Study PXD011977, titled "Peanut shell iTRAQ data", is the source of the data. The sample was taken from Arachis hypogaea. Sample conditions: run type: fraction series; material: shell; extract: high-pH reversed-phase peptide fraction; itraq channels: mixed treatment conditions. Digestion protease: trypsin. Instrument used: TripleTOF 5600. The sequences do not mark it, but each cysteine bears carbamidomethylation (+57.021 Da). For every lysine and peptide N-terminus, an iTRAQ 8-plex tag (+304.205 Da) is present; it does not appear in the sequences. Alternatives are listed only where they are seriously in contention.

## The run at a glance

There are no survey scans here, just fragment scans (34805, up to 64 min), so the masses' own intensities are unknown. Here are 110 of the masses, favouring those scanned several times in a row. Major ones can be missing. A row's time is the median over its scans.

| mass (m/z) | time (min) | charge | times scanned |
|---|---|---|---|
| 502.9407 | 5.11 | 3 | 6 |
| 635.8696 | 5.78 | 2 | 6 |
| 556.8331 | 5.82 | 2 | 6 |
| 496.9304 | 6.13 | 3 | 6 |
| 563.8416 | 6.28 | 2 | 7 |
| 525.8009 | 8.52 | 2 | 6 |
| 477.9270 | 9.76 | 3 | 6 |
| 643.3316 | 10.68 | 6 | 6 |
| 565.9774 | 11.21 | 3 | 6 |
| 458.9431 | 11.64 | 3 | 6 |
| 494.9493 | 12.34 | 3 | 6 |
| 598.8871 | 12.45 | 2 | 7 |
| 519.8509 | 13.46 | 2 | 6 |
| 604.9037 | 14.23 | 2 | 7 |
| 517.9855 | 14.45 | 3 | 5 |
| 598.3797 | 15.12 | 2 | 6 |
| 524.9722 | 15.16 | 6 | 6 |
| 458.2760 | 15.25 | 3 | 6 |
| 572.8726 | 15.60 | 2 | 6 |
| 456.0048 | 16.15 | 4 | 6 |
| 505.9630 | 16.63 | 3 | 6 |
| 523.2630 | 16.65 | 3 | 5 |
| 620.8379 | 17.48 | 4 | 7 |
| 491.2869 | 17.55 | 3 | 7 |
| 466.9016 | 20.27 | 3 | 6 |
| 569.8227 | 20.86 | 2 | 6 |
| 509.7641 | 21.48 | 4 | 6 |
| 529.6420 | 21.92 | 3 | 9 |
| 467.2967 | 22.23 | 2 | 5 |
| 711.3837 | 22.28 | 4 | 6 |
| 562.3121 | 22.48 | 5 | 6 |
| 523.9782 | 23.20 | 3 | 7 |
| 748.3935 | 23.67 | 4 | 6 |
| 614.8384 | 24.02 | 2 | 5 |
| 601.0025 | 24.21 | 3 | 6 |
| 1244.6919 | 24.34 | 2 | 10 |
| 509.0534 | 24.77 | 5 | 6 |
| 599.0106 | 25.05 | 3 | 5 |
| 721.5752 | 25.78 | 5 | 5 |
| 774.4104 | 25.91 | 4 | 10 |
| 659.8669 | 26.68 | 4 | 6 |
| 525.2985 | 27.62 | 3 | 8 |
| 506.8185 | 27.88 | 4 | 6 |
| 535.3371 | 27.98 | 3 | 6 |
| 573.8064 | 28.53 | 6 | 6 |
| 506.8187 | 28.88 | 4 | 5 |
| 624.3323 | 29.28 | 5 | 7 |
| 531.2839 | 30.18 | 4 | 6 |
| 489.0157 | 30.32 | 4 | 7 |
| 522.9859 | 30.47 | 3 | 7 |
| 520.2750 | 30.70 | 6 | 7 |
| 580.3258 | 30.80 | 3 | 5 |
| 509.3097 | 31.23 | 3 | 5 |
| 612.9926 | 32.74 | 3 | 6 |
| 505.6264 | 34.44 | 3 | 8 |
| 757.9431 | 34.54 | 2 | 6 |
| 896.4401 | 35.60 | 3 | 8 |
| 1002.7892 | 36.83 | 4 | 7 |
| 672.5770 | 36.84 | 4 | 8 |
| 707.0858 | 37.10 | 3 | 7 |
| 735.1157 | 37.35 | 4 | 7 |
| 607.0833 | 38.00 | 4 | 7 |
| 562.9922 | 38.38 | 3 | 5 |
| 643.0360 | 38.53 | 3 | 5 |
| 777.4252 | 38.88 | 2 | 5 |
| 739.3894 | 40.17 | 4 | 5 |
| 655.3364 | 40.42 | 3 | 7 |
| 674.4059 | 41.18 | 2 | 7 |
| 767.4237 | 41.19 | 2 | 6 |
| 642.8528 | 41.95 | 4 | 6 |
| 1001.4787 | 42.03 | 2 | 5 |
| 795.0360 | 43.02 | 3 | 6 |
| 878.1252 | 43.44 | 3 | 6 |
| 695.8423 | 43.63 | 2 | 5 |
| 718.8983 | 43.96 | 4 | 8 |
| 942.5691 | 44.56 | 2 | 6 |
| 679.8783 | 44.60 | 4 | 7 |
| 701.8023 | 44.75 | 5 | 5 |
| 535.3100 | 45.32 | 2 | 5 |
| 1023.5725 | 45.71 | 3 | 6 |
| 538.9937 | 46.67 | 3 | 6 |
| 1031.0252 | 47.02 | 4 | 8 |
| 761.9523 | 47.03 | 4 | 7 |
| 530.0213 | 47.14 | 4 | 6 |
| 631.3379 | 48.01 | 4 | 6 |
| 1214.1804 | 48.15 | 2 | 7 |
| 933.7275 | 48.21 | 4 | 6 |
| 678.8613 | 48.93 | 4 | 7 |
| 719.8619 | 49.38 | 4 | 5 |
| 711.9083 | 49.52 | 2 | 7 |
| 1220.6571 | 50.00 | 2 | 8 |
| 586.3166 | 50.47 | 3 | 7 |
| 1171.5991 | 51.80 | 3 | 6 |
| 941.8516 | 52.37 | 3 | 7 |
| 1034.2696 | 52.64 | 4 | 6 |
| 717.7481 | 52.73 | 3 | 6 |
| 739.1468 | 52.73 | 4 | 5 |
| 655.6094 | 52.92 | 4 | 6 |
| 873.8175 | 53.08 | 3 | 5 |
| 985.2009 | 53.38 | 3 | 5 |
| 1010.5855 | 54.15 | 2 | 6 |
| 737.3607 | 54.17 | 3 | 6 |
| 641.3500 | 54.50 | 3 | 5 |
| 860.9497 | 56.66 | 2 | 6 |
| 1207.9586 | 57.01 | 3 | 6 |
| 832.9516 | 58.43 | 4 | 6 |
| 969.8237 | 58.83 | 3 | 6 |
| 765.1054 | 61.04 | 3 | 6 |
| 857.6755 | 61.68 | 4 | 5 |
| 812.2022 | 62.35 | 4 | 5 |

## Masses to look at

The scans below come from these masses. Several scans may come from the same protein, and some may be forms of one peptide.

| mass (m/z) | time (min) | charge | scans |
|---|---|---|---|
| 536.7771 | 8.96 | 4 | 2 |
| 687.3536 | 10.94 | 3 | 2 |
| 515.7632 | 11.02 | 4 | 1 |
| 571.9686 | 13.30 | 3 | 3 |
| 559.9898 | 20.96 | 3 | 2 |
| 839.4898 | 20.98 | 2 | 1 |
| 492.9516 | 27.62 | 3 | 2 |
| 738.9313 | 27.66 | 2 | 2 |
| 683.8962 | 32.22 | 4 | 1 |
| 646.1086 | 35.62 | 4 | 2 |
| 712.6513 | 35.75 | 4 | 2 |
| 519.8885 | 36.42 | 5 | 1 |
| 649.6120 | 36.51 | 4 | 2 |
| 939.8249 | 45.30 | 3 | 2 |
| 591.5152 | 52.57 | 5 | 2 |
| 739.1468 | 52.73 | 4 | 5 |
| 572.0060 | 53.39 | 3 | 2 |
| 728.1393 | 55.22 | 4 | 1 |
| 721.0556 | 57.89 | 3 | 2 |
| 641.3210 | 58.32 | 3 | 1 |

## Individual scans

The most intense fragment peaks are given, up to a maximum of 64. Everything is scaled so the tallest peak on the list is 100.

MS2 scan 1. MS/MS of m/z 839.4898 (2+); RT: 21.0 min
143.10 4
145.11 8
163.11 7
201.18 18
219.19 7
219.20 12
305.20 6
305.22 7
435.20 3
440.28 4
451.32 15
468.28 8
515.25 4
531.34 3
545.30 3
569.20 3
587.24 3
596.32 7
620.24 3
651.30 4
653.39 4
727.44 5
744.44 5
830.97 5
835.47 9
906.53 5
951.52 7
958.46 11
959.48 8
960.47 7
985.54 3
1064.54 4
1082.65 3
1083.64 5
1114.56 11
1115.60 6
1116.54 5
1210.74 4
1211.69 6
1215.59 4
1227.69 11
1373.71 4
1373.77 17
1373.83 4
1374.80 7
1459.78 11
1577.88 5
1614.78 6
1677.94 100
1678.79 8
Interpretation: YQGANLYIK
Reliability: low, 55%
Lower-ranked matches: YQGANLYLK [low, 40%]
From: Polyadenylate-binding protein (Ahy_B10g103251, A0A444X3D0)
What each peak is under the best match: 451.32 is y1, 1082.65 is y7, 468.28 is b1, 596.32 is b2, 951.52 is b6, 1114.56 is b7, 1227.69 is b8, 440.28 is a1, 830.97 is precursor-NH3^2+

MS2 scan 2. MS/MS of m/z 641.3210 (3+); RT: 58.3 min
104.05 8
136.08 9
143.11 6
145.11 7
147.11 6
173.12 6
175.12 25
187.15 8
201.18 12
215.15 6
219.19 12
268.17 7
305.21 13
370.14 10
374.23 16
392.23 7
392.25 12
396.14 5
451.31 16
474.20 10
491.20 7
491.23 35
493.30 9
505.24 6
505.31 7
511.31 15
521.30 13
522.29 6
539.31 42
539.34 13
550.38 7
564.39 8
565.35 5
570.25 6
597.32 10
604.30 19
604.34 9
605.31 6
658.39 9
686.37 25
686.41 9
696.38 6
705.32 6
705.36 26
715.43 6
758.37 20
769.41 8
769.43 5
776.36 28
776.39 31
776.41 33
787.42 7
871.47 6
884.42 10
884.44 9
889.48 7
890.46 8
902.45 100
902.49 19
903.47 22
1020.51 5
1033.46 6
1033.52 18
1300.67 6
Interpretation: SFFTDMLATLSNDR
Reliability: high, 99%
From: Beta-glucosidase (Ahy_B08g091286, A0A444Y206)
What each peak is: 175.12 is y1, 491.23 is y4, 604.30 is y5, 705.36 is y6, 776.39 is y7, 889.48 is y8, 1020.51 is y9, 392.25 is b1, 539.31 is b2, 686.37 is b3, 787.42 is b4, 902.45 is b5, 474.20 is y4-NH3, 758.37 is y7-H2O, 871.47 is y8-H2O, 521.30 is b2-H2O, 769.43 is b4-H2O, 884.44 is b5-H2O, 1300.67 is b9-H2O, 511.31 is a2, 658.39 is a3, 104.05 is imm(M), 305.21 is whole tag

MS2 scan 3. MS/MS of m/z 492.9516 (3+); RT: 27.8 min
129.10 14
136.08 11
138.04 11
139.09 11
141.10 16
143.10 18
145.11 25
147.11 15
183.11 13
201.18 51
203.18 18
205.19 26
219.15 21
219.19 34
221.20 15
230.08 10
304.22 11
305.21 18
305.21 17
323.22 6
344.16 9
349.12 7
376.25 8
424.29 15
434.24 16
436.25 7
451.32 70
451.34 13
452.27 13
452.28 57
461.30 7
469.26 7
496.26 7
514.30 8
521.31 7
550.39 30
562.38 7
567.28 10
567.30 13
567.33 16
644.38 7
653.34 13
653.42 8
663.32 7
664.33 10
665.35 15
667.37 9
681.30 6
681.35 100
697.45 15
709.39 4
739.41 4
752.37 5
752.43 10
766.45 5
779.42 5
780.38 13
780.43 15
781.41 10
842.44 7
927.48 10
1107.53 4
Interpretation: FN[Deamidated]NVFVK
Reliability: fairly high, 95%
Lower-ranked matches: FNN[Deamidated]VFVK [very low, 5%]
From: Polyadenylate-binding protein (Ahy_B10g103251, A0A444X3D0)
What each peak is under the best match: 451.32 is y1, 550.39 is y2, 697.45 is y3, 452.28 is b1, 567.30 is b2, 681.35 is b3, 780.43 is b4, 927.48 is b5, 664.33 is b3-NH3, 424.29 is a1, 305.21 is whole tag

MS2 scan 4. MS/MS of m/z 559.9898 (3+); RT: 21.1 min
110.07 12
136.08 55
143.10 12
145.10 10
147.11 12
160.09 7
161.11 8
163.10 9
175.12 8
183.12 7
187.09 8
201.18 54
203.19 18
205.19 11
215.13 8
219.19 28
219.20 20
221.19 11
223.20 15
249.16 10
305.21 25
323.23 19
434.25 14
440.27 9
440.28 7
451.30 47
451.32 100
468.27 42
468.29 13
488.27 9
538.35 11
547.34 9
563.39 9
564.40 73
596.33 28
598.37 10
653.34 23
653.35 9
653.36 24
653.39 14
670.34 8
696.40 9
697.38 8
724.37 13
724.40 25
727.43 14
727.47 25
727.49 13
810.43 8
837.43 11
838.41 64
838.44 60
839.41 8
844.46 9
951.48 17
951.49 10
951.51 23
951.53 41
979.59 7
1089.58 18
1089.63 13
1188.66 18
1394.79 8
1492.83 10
Interpretation: YQGANLYIK
Reliability: low, 55%
Lower-ranked matches: YQGANLYLK [low, 40%]
From: Polyadenylate-binding protein (Ahy_B10g103251, A0A444X3D0)
What each peak is under the best match: 451.32 is y1, 564.40 is y2, 727.47 is y3, 468.27 is b1, 596.33 is b2, 653.35 is b3, 724.40 is b4, 838.44 is b5, 951.53 is b6, 440.28 is a1, 696.40 is a4, 136.08 is imm(Y), 305.21 is whole tag

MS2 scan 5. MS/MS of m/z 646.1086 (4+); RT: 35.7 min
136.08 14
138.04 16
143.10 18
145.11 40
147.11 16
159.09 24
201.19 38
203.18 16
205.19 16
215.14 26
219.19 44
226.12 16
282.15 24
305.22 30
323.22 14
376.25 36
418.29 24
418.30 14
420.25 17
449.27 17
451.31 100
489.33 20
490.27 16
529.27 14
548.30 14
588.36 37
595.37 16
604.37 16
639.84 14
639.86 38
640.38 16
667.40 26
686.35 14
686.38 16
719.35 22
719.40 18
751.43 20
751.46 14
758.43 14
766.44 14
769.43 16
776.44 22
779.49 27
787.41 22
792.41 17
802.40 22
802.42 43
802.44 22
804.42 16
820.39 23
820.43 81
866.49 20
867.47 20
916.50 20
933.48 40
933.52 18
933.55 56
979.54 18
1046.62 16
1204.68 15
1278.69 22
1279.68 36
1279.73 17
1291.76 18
Interpretation: ALDDTIITGVPTTIDYHK
Reliability: high, 99%
From: biotin carboxylase (Ahy_A05g023388, A0A445D367)
What each peak is: 451.31 is y1, 751.43 is y3, 979.54 is y5, 490.27 is y5^2+, 1278.69 is y8, 639.86 is y8^2+, 376.25 is b1, 489.33 is b2, 604.37 is b3, 719.40 is b4, 820.43 is b5, 933.52 is b6, 1046.62 is b7, 1204.68 is b9, 802.42 is b5-H2O, 136.08 is imm(Y)

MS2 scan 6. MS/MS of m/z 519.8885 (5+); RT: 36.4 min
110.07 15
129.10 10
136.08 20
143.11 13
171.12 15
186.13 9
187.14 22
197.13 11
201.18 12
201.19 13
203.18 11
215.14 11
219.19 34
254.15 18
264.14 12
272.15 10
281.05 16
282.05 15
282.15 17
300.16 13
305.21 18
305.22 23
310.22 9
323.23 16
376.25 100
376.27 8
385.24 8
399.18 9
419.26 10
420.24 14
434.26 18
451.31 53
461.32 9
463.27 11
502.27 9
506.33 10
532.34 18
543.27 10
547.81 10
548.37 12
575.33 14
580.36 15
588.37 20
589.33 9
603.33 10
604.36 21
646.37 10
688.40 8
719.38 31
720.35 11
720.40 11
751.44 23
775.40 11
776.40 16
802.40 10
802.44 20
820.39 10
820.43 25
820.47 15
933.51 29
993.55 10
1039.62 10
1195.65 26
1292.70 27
Interpretation: ALDDTIITGVPTTIEYHK
Reliability: high, 99%
From: a variant or close relative of biotin carboxylase (Ahy_A05g023388, A0A445D367)
What each peak is: 451.31 is y1, 588.37 is y2, 751.44 is y3, 993.55 is y5, 547.81 is y6^2+, 1195.65 is y7, 1292.70 is y8, 376.25 is b1, 604.36 is b3, 719.38 is b4, 820.43 is b5, 933.51 is b6, 589.33 is y7-H2O^2+, 802.40 is b5-H2O, 385.24 is internal IITG, 136.08 is imm(Y), 305.21 is whole tag

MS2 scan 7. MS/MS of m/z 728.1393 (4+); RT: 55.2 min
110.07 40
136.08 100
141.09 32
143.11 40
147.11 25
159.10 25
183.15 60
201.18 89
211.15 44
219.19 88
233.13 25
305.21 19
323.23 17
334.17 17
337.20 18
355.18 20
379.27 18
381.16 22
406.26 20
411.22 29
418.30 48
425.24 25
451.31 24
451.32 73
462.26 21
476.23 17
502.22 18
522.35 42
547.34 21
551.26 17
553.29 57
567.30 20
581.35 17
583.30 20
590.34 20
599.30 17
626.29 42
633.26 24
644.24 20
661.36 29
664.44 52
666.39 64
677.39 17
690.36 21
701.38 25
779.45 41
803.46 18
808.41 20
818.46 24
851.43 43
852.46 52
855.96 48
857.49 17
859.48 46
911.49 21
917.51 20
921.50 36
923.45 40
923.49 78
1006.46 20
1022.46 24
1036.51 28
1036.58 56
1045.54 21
Interpretation: TM[Oxidation]LGEALYPLVDQLEHDAAAK
Reliability: high, 99%
From: a variant or close relative of Polyadenylate-binding protein (Ahy_B10g103251, A0A444X3D0)
What each peak is: 451.32 is y1, 522.35 is y2, 664.44 is y4, 779.45 is y5, 1045.54 is y7, 701.38 is y10^2+, 855.96 is y13^2+, 406.26 is b1, 553.29 is b2, 666.39 is b3, 852.46 is b5, 923.49 is b6, 1036.58 is b7, 425.24 is internal PLVD, 110.07 is imm(H), 136.08 is imm(Y)

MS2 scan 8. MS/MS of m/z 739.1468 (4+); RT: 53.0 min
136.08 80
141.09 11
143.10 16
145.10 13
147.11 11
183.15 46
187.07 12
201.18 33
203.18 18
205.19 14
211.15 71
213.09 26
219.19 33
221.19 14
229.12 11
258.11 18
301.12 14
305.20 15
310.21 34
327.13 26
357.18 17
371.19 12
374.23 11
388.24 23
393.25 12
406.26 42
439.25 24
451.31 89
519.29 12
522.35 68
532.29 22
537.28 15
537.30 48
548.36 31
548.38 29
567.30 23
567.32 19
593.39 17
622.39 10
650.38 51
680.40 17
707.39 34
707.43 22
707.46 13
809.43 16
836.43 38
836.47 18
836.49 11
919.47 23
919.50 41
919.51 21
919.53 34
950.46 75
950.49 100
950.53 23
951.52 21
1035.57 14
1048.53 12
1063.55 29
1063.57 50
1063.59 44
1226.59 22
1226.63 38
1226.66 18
Interpretation: TMLGENLYPLVEQLEPDNAAK
Reliability: high, 99%
From: Polyadenylate-binding protein (Ahy_B10g103251, A0A444X3D0)
What each peak is: 451.31 is y1, 522.35 is y2, 593.39 is y3, 707.43 is y4, 919.51 is y6, 1048.53 is y7, 406.26 is b1, 537.30 is b2, 650.38 is b3, 707.39 is b4, 836.43 is b5, 950.49 is b6, 1063.57 is b7, 1226.63 is b8, 519.29 is b2-H2O, 622.39 is a3, 1035.57 is a7, 310.21 is internal PLV, 439.25 is internal PLVE, 136.08 is imm(Y)

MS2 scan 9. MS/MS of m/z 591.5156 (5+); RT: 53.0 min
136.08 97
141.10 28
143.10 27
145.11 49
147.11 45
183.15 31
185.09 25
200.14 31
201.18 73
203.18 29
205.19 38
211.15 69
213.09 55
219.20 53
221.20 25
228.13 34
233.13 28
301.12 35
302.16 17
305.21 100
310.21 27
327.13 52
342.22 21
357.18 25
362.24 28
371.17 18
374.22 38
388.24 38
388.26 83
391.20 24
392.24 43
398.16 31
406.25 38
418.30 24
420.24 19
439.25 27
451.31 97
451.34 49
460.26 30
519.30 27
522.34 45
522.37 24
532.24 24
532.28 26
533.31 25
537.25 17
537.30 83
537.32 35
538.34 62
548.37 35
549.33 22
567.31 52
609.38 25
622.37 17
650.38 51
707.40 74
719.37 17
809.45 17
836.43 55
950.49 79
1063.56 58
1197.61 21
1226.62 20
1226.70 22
The same neutral mass as scan 8, in a different charge state and at about the same time. The peaks in common include scan 8's b3, b4, b5, b6, b7, b8, y1 and y2.
Interpretation: TMLGENLYPLVEQLEPDNAAK
Reliability: fairly high, 90%
From: Polyadenylate-binding protein (Ahy_B10g103251, A0A444X3D0)
What each peak is: 451.31 is y1, 522.34 is y2, 460.26 is y6^2+, 406.25 is b1, 537.30 is b2, 650.38 is b3, 707.40 is b4, 836.43 is b5, 950.49 is b6, 1063.56 is b7, 1226.62 is b8, 310.21 is internal PLV, 398.16 is internal PDNA, 567.31 is internal PLVEQ, 136.08 is imm(Y), 305.21 is whole tag

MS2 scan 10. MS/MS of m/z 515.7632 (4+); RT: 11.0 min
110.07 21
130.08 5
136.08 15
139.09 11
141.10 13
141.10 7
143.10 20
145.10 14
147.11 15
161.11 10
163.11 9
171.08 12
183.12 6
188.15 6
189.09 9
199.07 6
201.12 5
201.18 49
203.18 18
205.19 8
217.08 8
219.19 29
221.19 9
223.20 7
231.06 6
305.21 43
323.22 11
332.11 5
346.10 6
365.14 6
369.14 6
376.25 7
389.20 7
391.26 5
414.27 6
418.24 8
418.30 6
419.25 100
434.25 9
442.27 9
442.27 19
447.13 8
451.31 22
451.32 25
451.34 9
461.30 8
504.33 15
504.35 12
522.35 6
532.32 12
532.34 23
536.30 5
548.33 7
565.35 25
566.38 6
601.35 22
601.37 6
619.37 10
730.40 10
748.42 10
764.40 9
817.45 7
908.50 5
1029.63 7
Interpretation: NLSESTTDDDLNK
Reliability: high, 99%
From: Polyadenylate-binding protein (Ahy_B10g103251, A0A444X3D0)
What each peak is: 451.32 is y1, 565.35 is y2, 908.50 is y5, 419.25 is b1, 532.34 is b2, 619.37 is b3, 748.42 is b4, 548.33 is y2-NH3, 601.35 is b3-H2O, 730.40 is b4-H2O, 391.26 is a1, 504.35 is a2, 332.11 is internal TDD, 447.13 is internal TDDD, 305.21 is whole tag

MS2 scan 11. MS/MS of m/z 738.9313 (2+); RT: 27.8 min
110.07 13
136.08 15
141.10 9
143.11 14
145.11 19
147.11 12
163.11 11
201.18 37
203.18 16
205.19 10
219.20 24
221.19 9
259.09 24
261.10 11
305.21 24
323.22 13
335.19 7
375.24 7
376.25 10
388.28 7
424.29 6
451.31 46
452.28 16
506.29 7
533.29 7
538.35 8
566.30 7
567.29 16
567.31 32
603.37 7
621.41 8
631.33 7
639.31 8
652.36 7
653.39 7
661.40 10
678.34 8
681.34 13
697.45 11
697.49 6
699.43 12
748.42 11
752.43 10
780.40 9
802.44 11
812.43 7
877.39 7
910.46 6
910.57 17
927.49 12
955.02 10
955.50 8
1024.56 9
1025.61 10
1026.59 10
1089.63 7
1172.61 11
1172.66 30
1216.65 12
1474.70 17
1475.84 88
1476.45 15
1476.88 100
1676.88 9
The same neutral mass as scan 3, in a different charge state and at about the same time. The peaks in common include scan 3's b1, b2, b3, b5, y1 and y3.
Interpretation: FN[Deamidated]NVFVK
Reliability: high, 99%
From: Polyadenylate-binding protein (Ahy_B10g103251, A0A444X3D0)
What each peak is: 451.31 is y1, 697.45 is y3, 910.57 is y5, 1025.61 is y6, 452.28 is b1, 567.31 is b2, 681.34 is b3, 927.49 is b5, 910.46 is b5-NH3, 424.29 is a1

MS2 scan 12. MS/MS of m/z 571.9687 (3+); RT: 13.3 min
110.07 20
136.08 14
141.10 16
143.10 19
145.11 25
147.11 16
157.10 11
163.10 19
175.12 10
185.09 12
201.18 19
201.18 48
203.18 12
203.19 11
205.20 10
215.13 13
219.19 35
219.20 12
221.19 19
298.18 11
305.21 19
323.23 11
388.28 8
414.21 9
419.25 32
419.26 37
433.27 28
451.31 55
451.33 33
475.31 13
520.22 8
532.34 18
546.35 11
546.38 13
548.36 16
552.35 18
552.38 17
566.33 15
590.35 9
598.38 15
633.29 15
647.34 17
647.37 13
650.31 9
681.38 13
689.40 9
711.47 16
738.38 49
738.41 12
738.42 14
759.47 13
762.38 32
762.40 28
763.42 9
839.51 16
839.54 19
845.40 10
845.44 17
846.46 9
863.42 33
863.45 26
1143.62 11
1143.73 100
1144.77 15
Interpretation: NLDDTIGDDK
Reliability: high, 99%
From: Polyadenylate-binding protein (Ahy_B10g103251, A0A444X3D0)
What each peak is: 451.31 is y1, 681.38 is y3, 738.41 is y4, 419.26 is b1, 532.34 is b2, 647.37 is b3, 762.40 is b4, 863.45 is b5, 845.44 is b5-H2O, 305.21 is whole tag

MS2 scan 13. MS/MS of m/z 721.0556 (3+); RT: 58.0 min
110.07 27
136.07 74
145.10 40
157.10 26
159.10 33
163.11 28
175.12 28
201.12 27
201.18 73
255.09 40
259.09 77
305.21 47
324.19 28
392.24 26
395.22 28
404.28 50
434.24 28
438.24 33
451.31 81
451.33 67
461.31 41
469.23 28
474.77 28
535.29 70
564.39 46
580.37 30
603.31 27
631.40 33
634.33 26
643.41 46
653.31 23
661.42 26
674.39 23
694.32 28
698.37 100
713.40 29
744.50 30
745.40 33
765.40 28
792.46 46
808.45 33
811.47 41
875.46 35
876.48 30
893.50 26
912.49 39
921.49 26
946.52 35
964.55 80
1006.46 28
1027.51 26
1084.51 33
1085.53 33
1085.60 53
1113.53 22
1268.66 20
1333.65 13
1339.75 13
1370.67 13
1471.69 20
Interpretation: VGVTMTAIGDTIYVFGGR
Reliability: high, 99%
From: Nitrile-specifier protein (Ahy_B04g068970, A0A444ZBG5)
What each peak is: 175.12 is y1, 535.29 is y5, 698.37 is y6, 912.49 is y8, 1027.51 is y9, 1268.66 is y12, 404.28 is b1, 461.31 is b2, 661.42 is b4, 792.46 is b5, 893.50 is b6, 964.55 is b7, 643.41 is b4-H2O, 946.52 is b7-H2O, 136.07 is imm(Y)

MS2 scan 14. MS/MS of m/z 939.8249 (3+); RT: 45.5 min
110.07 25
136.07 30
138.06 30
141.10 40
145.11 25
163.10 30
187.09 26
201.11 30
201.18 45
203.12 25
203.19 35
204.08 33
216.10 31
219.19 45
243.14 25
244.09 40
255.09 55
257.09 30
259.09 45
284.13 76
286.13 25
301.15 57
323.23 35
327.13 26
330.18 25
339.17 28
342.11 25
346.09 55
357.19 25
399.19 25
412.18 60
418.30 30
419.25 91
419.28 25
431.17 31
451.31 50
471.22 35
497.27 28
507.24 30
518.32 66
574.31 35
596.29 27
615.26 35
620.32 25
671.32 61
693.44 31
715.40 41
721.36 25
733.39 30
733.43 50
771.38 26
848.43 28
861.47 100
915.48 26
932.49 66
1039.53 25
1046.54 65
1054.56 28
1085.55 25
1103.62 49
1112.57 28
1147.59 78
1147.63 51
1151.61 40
Interpretation: NVSQQANTPADQLASLSLNENLVS
Reliability: low, 60%
From: a variant or close relative of Polyadenylate-binding protein (Ahy_B10g103251, A0A444X3D0), if the peptide is right
What each peak is: 419.25 is b1, 518.32 is b2, 861.47 is b5, 932.49 is b6, 1046.54 is b7, 1147.59 is b8, 771.38 is y7-NH3, 715.40 is b4-H2O, 915.48 is b6-NH3

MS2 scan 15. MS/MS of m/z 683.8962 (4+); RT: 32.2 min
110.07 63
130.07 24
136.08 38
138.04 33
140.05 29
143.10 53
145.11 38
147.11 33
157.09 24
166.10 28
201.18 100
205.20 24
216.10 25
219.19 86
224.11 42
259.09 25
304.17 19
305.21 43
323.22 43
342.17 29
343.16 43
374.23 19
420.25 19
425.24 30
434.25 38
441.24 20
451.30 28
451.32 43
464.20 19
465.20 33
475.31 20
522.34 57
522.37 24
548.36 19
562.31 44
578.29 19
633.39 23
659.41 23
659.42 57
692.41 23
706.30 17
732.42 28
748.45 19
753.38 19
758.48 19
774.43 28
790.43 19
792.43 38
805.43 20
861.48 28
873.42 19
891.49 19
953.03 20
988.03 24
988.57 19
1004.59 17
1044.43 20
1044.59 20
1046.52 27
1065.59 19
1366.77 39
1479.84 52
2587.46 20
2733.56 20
Interpretation: EQVEAWKPIVDAVHAK
Reliability: high, 99%
From: NADH:flavin oxidoreductase/NADH oxidase N-terminal domain-containing protein (Ahy_B06g085741, A0A444YVF5)
What each peak is: 451.32 is y1, 522.34 is y2, 659.42 is y3, 758.48 is y4, 434.25 is b1, 562.31 is b2, 790.43 is b4, 861.48 is b5, 1479.84 is b7, 988.03 is b12^2+, 633.39 is a3, 110.07 is imm(H), 305.21 is whole tag

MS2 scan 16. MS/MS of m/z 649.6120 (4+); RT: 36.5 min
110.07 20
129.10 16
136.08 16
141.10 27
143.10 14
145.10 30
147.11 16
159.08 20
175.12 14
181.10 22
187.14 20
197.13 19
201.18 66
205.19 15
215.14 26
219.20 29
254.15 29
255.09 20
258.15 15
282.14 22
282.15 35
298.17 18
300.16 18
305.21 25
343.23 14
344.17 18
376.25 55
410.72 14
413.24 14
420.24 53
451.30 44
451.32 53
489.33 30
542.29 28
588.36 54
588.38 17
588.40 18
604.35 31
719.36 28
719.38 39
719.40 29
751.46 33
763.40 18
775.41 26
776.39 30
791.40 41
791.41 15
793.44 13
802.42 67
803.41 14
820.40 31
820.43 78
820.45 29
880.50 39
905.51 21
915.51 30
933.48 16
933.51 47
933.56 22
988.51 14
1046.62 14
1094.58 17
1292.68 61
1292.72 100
Same neutral mass as scan 6, in a different charge state and at about the same time. The peaks in common include that scan's b1, b3, b4, b5, b6, y2 and y8.
Interpretation: ALDDTIITGVPTTIEYHK
Reliability: high, 99%
From: a variant or close relative of biotin carboxylase (Ahy_A05g023388, A0A445D367)
What each peak is: 451.32 is y1, 588.38 is y2, 1292.72 is y8, 376.25 is b1, 489.33 is b2, 604.35 is b3, 719.38 is b4, 820.43 is b5, 933.51 is b6, 1046.62 is b7, 802.42 is b5-H2O, 915.51 is b6-H2O, 254.15 is internal GVP, 413.24 is internal PTTI, 110.07 is imm(H), 136.08 is imm(Y)

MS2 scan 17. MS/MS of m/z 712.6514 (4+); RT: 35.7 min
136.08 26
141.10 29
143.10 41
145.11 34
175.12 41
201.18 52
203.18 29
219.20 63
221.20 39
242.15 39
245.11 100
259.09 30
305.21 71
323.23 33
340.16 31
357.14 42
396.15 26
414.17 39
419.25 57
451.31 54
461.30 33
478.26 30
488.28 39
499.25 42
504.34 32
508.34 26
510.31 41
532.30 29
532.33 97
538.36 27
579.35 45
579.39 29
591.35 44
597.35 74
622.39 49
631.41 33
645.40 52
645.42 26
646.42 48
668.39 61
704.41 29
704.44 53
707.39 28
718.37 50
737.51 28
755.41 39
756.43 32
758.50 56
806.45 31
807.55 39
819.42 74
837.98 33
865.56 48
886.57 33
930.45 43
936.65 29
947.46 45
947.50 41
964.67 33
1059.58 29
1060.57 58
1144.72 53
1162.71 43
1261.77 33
Interpretation: KAGVPTVPGSDGLLQTTEEAIR
Reliability: fairly high, 90%
From: biotin carboxylase (Ahy_A05g023388, A0A445D367)
What each peak is: 175.12 is y1, 488.28 is y4, 718.37 is y6, 819.42 is y7, 947.50 is y8, 1060.57 is y9, 737.51 is b1, 865.56 is b3, 631.41 is b7^2+, 837.98 is b12^2+, 930.45 is y8-NH3, 1144.72 is b6-H2O, 622.39 is b7-H2O^2+, 357.14 is internal PGSD, 305.21 is whole tag

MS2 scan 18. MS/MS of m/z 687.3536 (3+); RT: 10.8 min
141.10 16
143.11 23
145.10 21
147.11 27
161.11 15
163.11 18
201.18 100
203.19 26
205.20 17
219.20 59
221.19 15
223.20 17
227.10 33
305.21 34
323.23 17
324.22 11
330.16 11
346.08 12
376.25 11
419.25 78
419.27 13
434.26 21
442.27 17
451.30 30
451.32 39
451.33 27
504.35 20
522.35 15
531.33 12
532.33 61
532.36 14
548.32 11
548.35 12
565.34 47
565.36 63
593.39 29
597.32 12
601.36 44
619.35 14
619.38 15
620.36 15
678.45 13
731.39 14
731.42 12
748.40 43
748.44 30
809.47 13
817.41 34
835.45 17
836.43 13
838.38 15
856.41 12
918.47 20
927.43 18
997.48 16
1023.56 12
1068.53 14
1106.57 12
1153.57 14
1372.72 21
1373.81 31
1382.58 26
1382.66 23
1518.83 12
Same neutral mass as scan 10, at another charge and at about the same time. The peaks in common include that scan's b1, b2, b3, y1 and y2.
Interpretation: NLSESTTDDDLNK
Reliability: high, 99%
From: Polyadenylate-binding protein (Ahy_B10g103251, A0A444X3D0)
What each peak is: 451.32 is y1, 565.36 is y2, 678.45 is y3, 419.25 is b1, 532.33 is b2, 619.38 is b3, 835.45 is b5, 1106.57 is y7-H2O, 601.36 is b3-H2O, 731.39 is b4-NH3, 918.47 is b6-H2O, 504.35 is a2, 305.21 is whole tag

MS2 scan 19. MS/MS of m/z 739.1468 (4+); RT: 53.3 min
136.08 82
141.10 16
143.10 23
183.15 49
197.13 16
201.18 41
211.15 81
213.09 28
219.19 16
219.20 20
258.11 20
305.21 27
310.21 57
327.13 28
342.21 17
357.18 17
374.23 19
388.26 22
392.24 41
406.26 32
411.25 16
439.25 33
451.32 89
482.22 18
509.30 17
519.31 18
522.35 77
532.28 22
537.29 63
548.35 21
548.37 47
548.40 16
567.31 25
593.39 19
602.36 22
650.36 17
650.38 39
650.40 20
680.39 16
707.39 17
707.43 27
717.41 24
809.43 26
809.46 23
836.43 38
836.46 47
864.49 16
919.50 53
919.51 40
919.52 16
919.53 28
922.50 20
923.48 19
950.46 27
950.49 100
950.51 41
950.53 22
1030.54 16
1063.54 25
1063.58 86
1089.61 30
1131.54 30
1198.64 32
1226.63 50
Same precursor as scan 8 and at about the same time. Recurring here: that scan's b6, b7, b8, y1, y2, y3, y4 and y6.
Interpretation: TMLGENLYPLVEQLEPDNAAK
Reliability: high, 99%
From: Polyadenylate-binding protein (Ahy_B10g103251, A0A444X3D0)
What each peak is: 451.32 is y1, 522.35 is y2, 593.39 is y3, 707.43 is y4, 919.52 is y6, 864.49 is y13^2+, 406.26 is b1, 537.29 is b2, 650.38 is b3, 836.46 is b5, 950.49 is b6, 1063.58 is b7, 1226.63 is b8, 1030.54 is y7-H2O, 509.30 is a2, 922.50 is a6, 1198.64 is a8, 310.21 is internal PLV, 327.13 is internal PDN, 357.18 is internal ENL, 439.25 is internal PLVE, 567.31 is internal PLVEQ, 680.39 is internal PLVEQL, 136.08 is imm(Y), 305.21 is whole tag

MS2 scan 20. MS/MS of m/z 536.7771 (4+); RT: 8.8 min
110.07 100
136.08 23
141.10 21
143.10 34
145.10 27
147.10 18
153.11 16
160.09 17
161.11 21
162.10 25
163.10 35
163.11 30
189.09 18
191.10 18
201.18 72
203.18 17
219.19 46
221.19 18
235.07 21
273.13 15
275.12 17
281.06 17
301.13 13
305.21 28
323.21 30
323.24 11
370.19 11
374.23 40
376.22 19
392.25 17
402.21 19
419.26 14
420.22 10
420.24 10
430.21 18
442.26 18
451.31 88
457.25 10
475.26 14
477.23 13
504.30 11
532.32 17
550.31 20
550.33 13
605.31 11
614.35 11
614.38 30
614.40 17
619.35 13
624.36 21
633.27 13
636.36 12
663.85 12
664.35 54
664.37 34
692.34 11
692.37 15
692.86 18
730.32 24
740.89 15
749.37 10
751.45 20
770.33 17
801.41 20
Interpretation: STGNPGAGFYHHYK
Reliability: high, 99%
From: Beta-glucosidase (Ahy_B08g091286, A0A444Y206)
What each peak is: 451.31 is y1, 614.38 is y2, 751.45 is y3, 376.22 is y3^2+, 663.85 is y8^2+, 740.89 is y10^2+, 392.25 is b1, 550.31 is b3, 664.35 is b4, 801.41 is b6-NH3, 636.36 is a4, 110.07 is imm(H), 136.08 is imm(Y), 305.21 is whole tag

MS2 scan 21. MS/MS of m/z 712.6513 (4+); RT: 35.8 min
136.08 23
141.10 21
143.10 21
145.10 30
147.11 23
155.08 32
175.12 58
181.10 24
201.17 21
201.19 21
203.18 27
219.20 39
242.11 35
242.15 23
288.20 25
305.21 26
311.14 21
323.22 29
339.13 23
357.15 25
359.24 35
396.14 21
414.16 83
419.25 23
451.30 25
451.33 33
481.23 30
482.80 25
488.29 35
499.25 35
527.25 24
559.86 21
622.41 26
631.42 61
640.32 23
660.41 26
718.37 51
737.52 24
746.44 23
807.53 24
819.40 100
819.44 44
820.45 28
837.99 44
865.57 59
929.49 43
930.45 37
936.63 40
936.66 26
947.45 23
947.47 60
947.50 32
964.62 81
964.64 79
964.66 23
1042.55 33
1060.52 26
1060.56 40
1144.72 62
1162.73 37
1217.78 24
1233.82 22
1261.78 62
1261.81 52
The same precursor as scan 17 and at about the same time. The peaks in common include scan 17's b1, b3, b7^2+, b12^2+, y1, y4, y6 and y9.
Interpretation: KAGVPTVPGSDGLLQTTEEAIR
Reliability: high, 99%
From: biotin carboxylase (Ahy_A05g023388, A0A445D367)
What each peak is: 175.12 is y1, 288.20 is y2, 359.24 is y3, 488.29 is y4, 718.37 is y6, 947.47 is y8, 1060.56 is y9, 737.52 is b1, 865.57 is b3, 964.64 is b4, 1162.73 is b6, 1261.81 is b7, 631.42 is b7^2+, 837.99 is b12^2+, 930.45 is y8-NH3, 1042.55 is y9-H2O, 1144.72 is b6-H2O, 622.41 is b7-H2O^2+, 1233.82 is a7, 242.11 is internal PGS, 414.16 is internal PGSDG, 527.25 is internal PGSDGL

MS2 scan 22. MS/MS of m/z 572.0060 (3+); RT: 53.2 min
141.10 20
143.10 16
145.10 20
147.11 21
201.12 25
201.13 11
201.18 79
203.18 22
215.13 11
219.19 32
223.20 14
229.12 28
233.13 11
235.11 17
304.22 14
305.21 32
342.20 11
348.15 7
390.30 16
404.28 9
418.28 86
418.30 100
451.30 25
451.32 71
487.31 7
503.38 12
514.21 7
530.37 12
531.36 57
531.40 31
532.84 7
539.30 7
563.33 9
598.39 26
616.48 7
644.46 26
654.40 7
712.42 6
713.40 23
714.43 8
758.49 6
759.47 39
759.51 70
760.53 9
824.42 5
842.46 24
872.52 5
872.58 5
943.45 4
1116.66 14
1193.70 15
Interpretation: LILDIEDFK
Reliability: high, 99%
From: biotin carboxylase (Ahy_A05g023388, A0A445D367)
What each peak is: 451.32 is y1, 598.39 is y2, 842.46 is y4, 418.30 is b1, 644.46 is b3, 759.51 is b4, 872.58 is b5, 1116.66 is b7, 390.30 is a1, 503.38 is a2, 616.48 is a3, 342.20 is internal ILD, 305.21 is whole tag

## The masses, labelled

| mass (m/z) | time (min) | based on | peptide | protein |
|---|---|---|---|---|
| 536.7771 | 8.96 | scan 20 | STGNPGAGFYHHYK | Beta-glucosidase (A0A444Y206) |
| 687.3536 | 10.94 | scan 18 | NLSESTTDDDLNK | Polyadenylate-binding protein (A0A444X3D0) |
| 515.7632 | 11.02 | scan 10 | NLSESTTDDDLNK | Polyadenylate-binding protein (A0A444X3D0) |
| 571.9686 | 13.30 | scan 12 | NLDDTIGDDK | Polyadenylate-binding protein (A0A444X3D0) |
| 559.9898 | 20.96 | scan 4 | YQGANLYIK (I or L uncertain) | Polyadenylate-binding protein (A0A444X3D0) |
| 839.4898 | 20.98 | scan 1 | YQGANLYIK (I or L uncertain) | Polyadenylate-binding protein (A0A444X3D0) |
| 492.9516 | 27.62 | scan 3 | FN[Deamidated]NVFVK (site uncertain) | Polyadenylate-binding protein (A0A444X3D0) |
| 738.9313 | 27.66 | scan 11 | FN[Deamidated]NVFVK | Polyadenylate-binding protein (A0A444X3D0) |
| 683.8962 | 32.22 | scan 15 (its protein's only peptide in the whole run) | EQVEAWKPIVDAVHAK | NADH:flavin oxidoreductase/NADH oxidase N-terminal domain-containing protein (A0A444YVF5) (rests on one peptide) |
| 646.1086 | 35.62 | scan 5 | ALDDTIITGVPTTIDYHK | biotin carboxylase (A0A445D367) |
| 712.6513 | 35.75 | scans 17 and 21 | KAGVPTVPGSDGLLQTTEEAIR | biotin carboxylase (A0A445D367) |
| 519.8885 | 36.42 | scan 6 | ALDDTIITGVPTTIEYHK | a variant or close relative of biotin carboxylase (A0A445D367) |
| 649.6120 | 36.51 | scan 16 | ALDDTIITGVPTTIEYHK | a variant or close relative of biotin carboxylase (A0A445D367) |
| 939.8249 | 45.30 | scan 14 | NVSQQANTPADQLASLSLNENLVS (uncertain) | a variant or close relative of Polyadenylate-binding protein (A0A444X3D0), if the peptide is right |
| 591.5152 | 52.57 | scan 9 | TMLGENLYPLVEQLEPDNAAK | Polyadenylate-binding protein (A0A444X3D0) |
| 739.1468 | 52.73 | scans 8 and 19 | TMLGENLYPLVEQLEPDNAAK | Polyadenylate-binding protein (A0A444X3D0) |
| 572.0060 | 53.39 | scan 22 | LILDIEDFK | biotin carboxylase (A0A445D367) |
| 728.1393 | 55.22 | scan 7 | TM[Oxidation]LGEALYPLVDQLEHDAAAK | a variant or close relative of Polyadenylate-binding protein (A0A444X3D0) |
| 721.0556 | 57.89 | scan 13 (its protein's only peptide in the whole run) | VGVTMTAIGDTIYVFGGR | Nitrile-specifier protein (A0A444ZBG5) (rests on one peptide) |
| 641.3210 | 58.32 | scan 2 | SFFTDMLATLSNDR | Beta-glucosidase (A0A444Y206) |

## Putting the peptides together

- Scans 1, 3, 4, 7, 8, 9, 10, 11, 12, 18 and 19: 6 peptides of Polyadenylate-binding protein (Ahy_B10g103251, A0A444X3D0) or of its close relatives. Scan 14 may belong here too.
- Scans 2 and 20: 2 peptides of Beta-glucosidase (Ahy_B08g091286, A0A444Y206). These scans cover residues 99-112 and 374-387 of its 521 residues.
- Scans 5, 6, 16, 17, 21 and 22: 4 peptides of biotin carboxylase (Ahy_A05g023388, A0A445D367) or of its close relatives.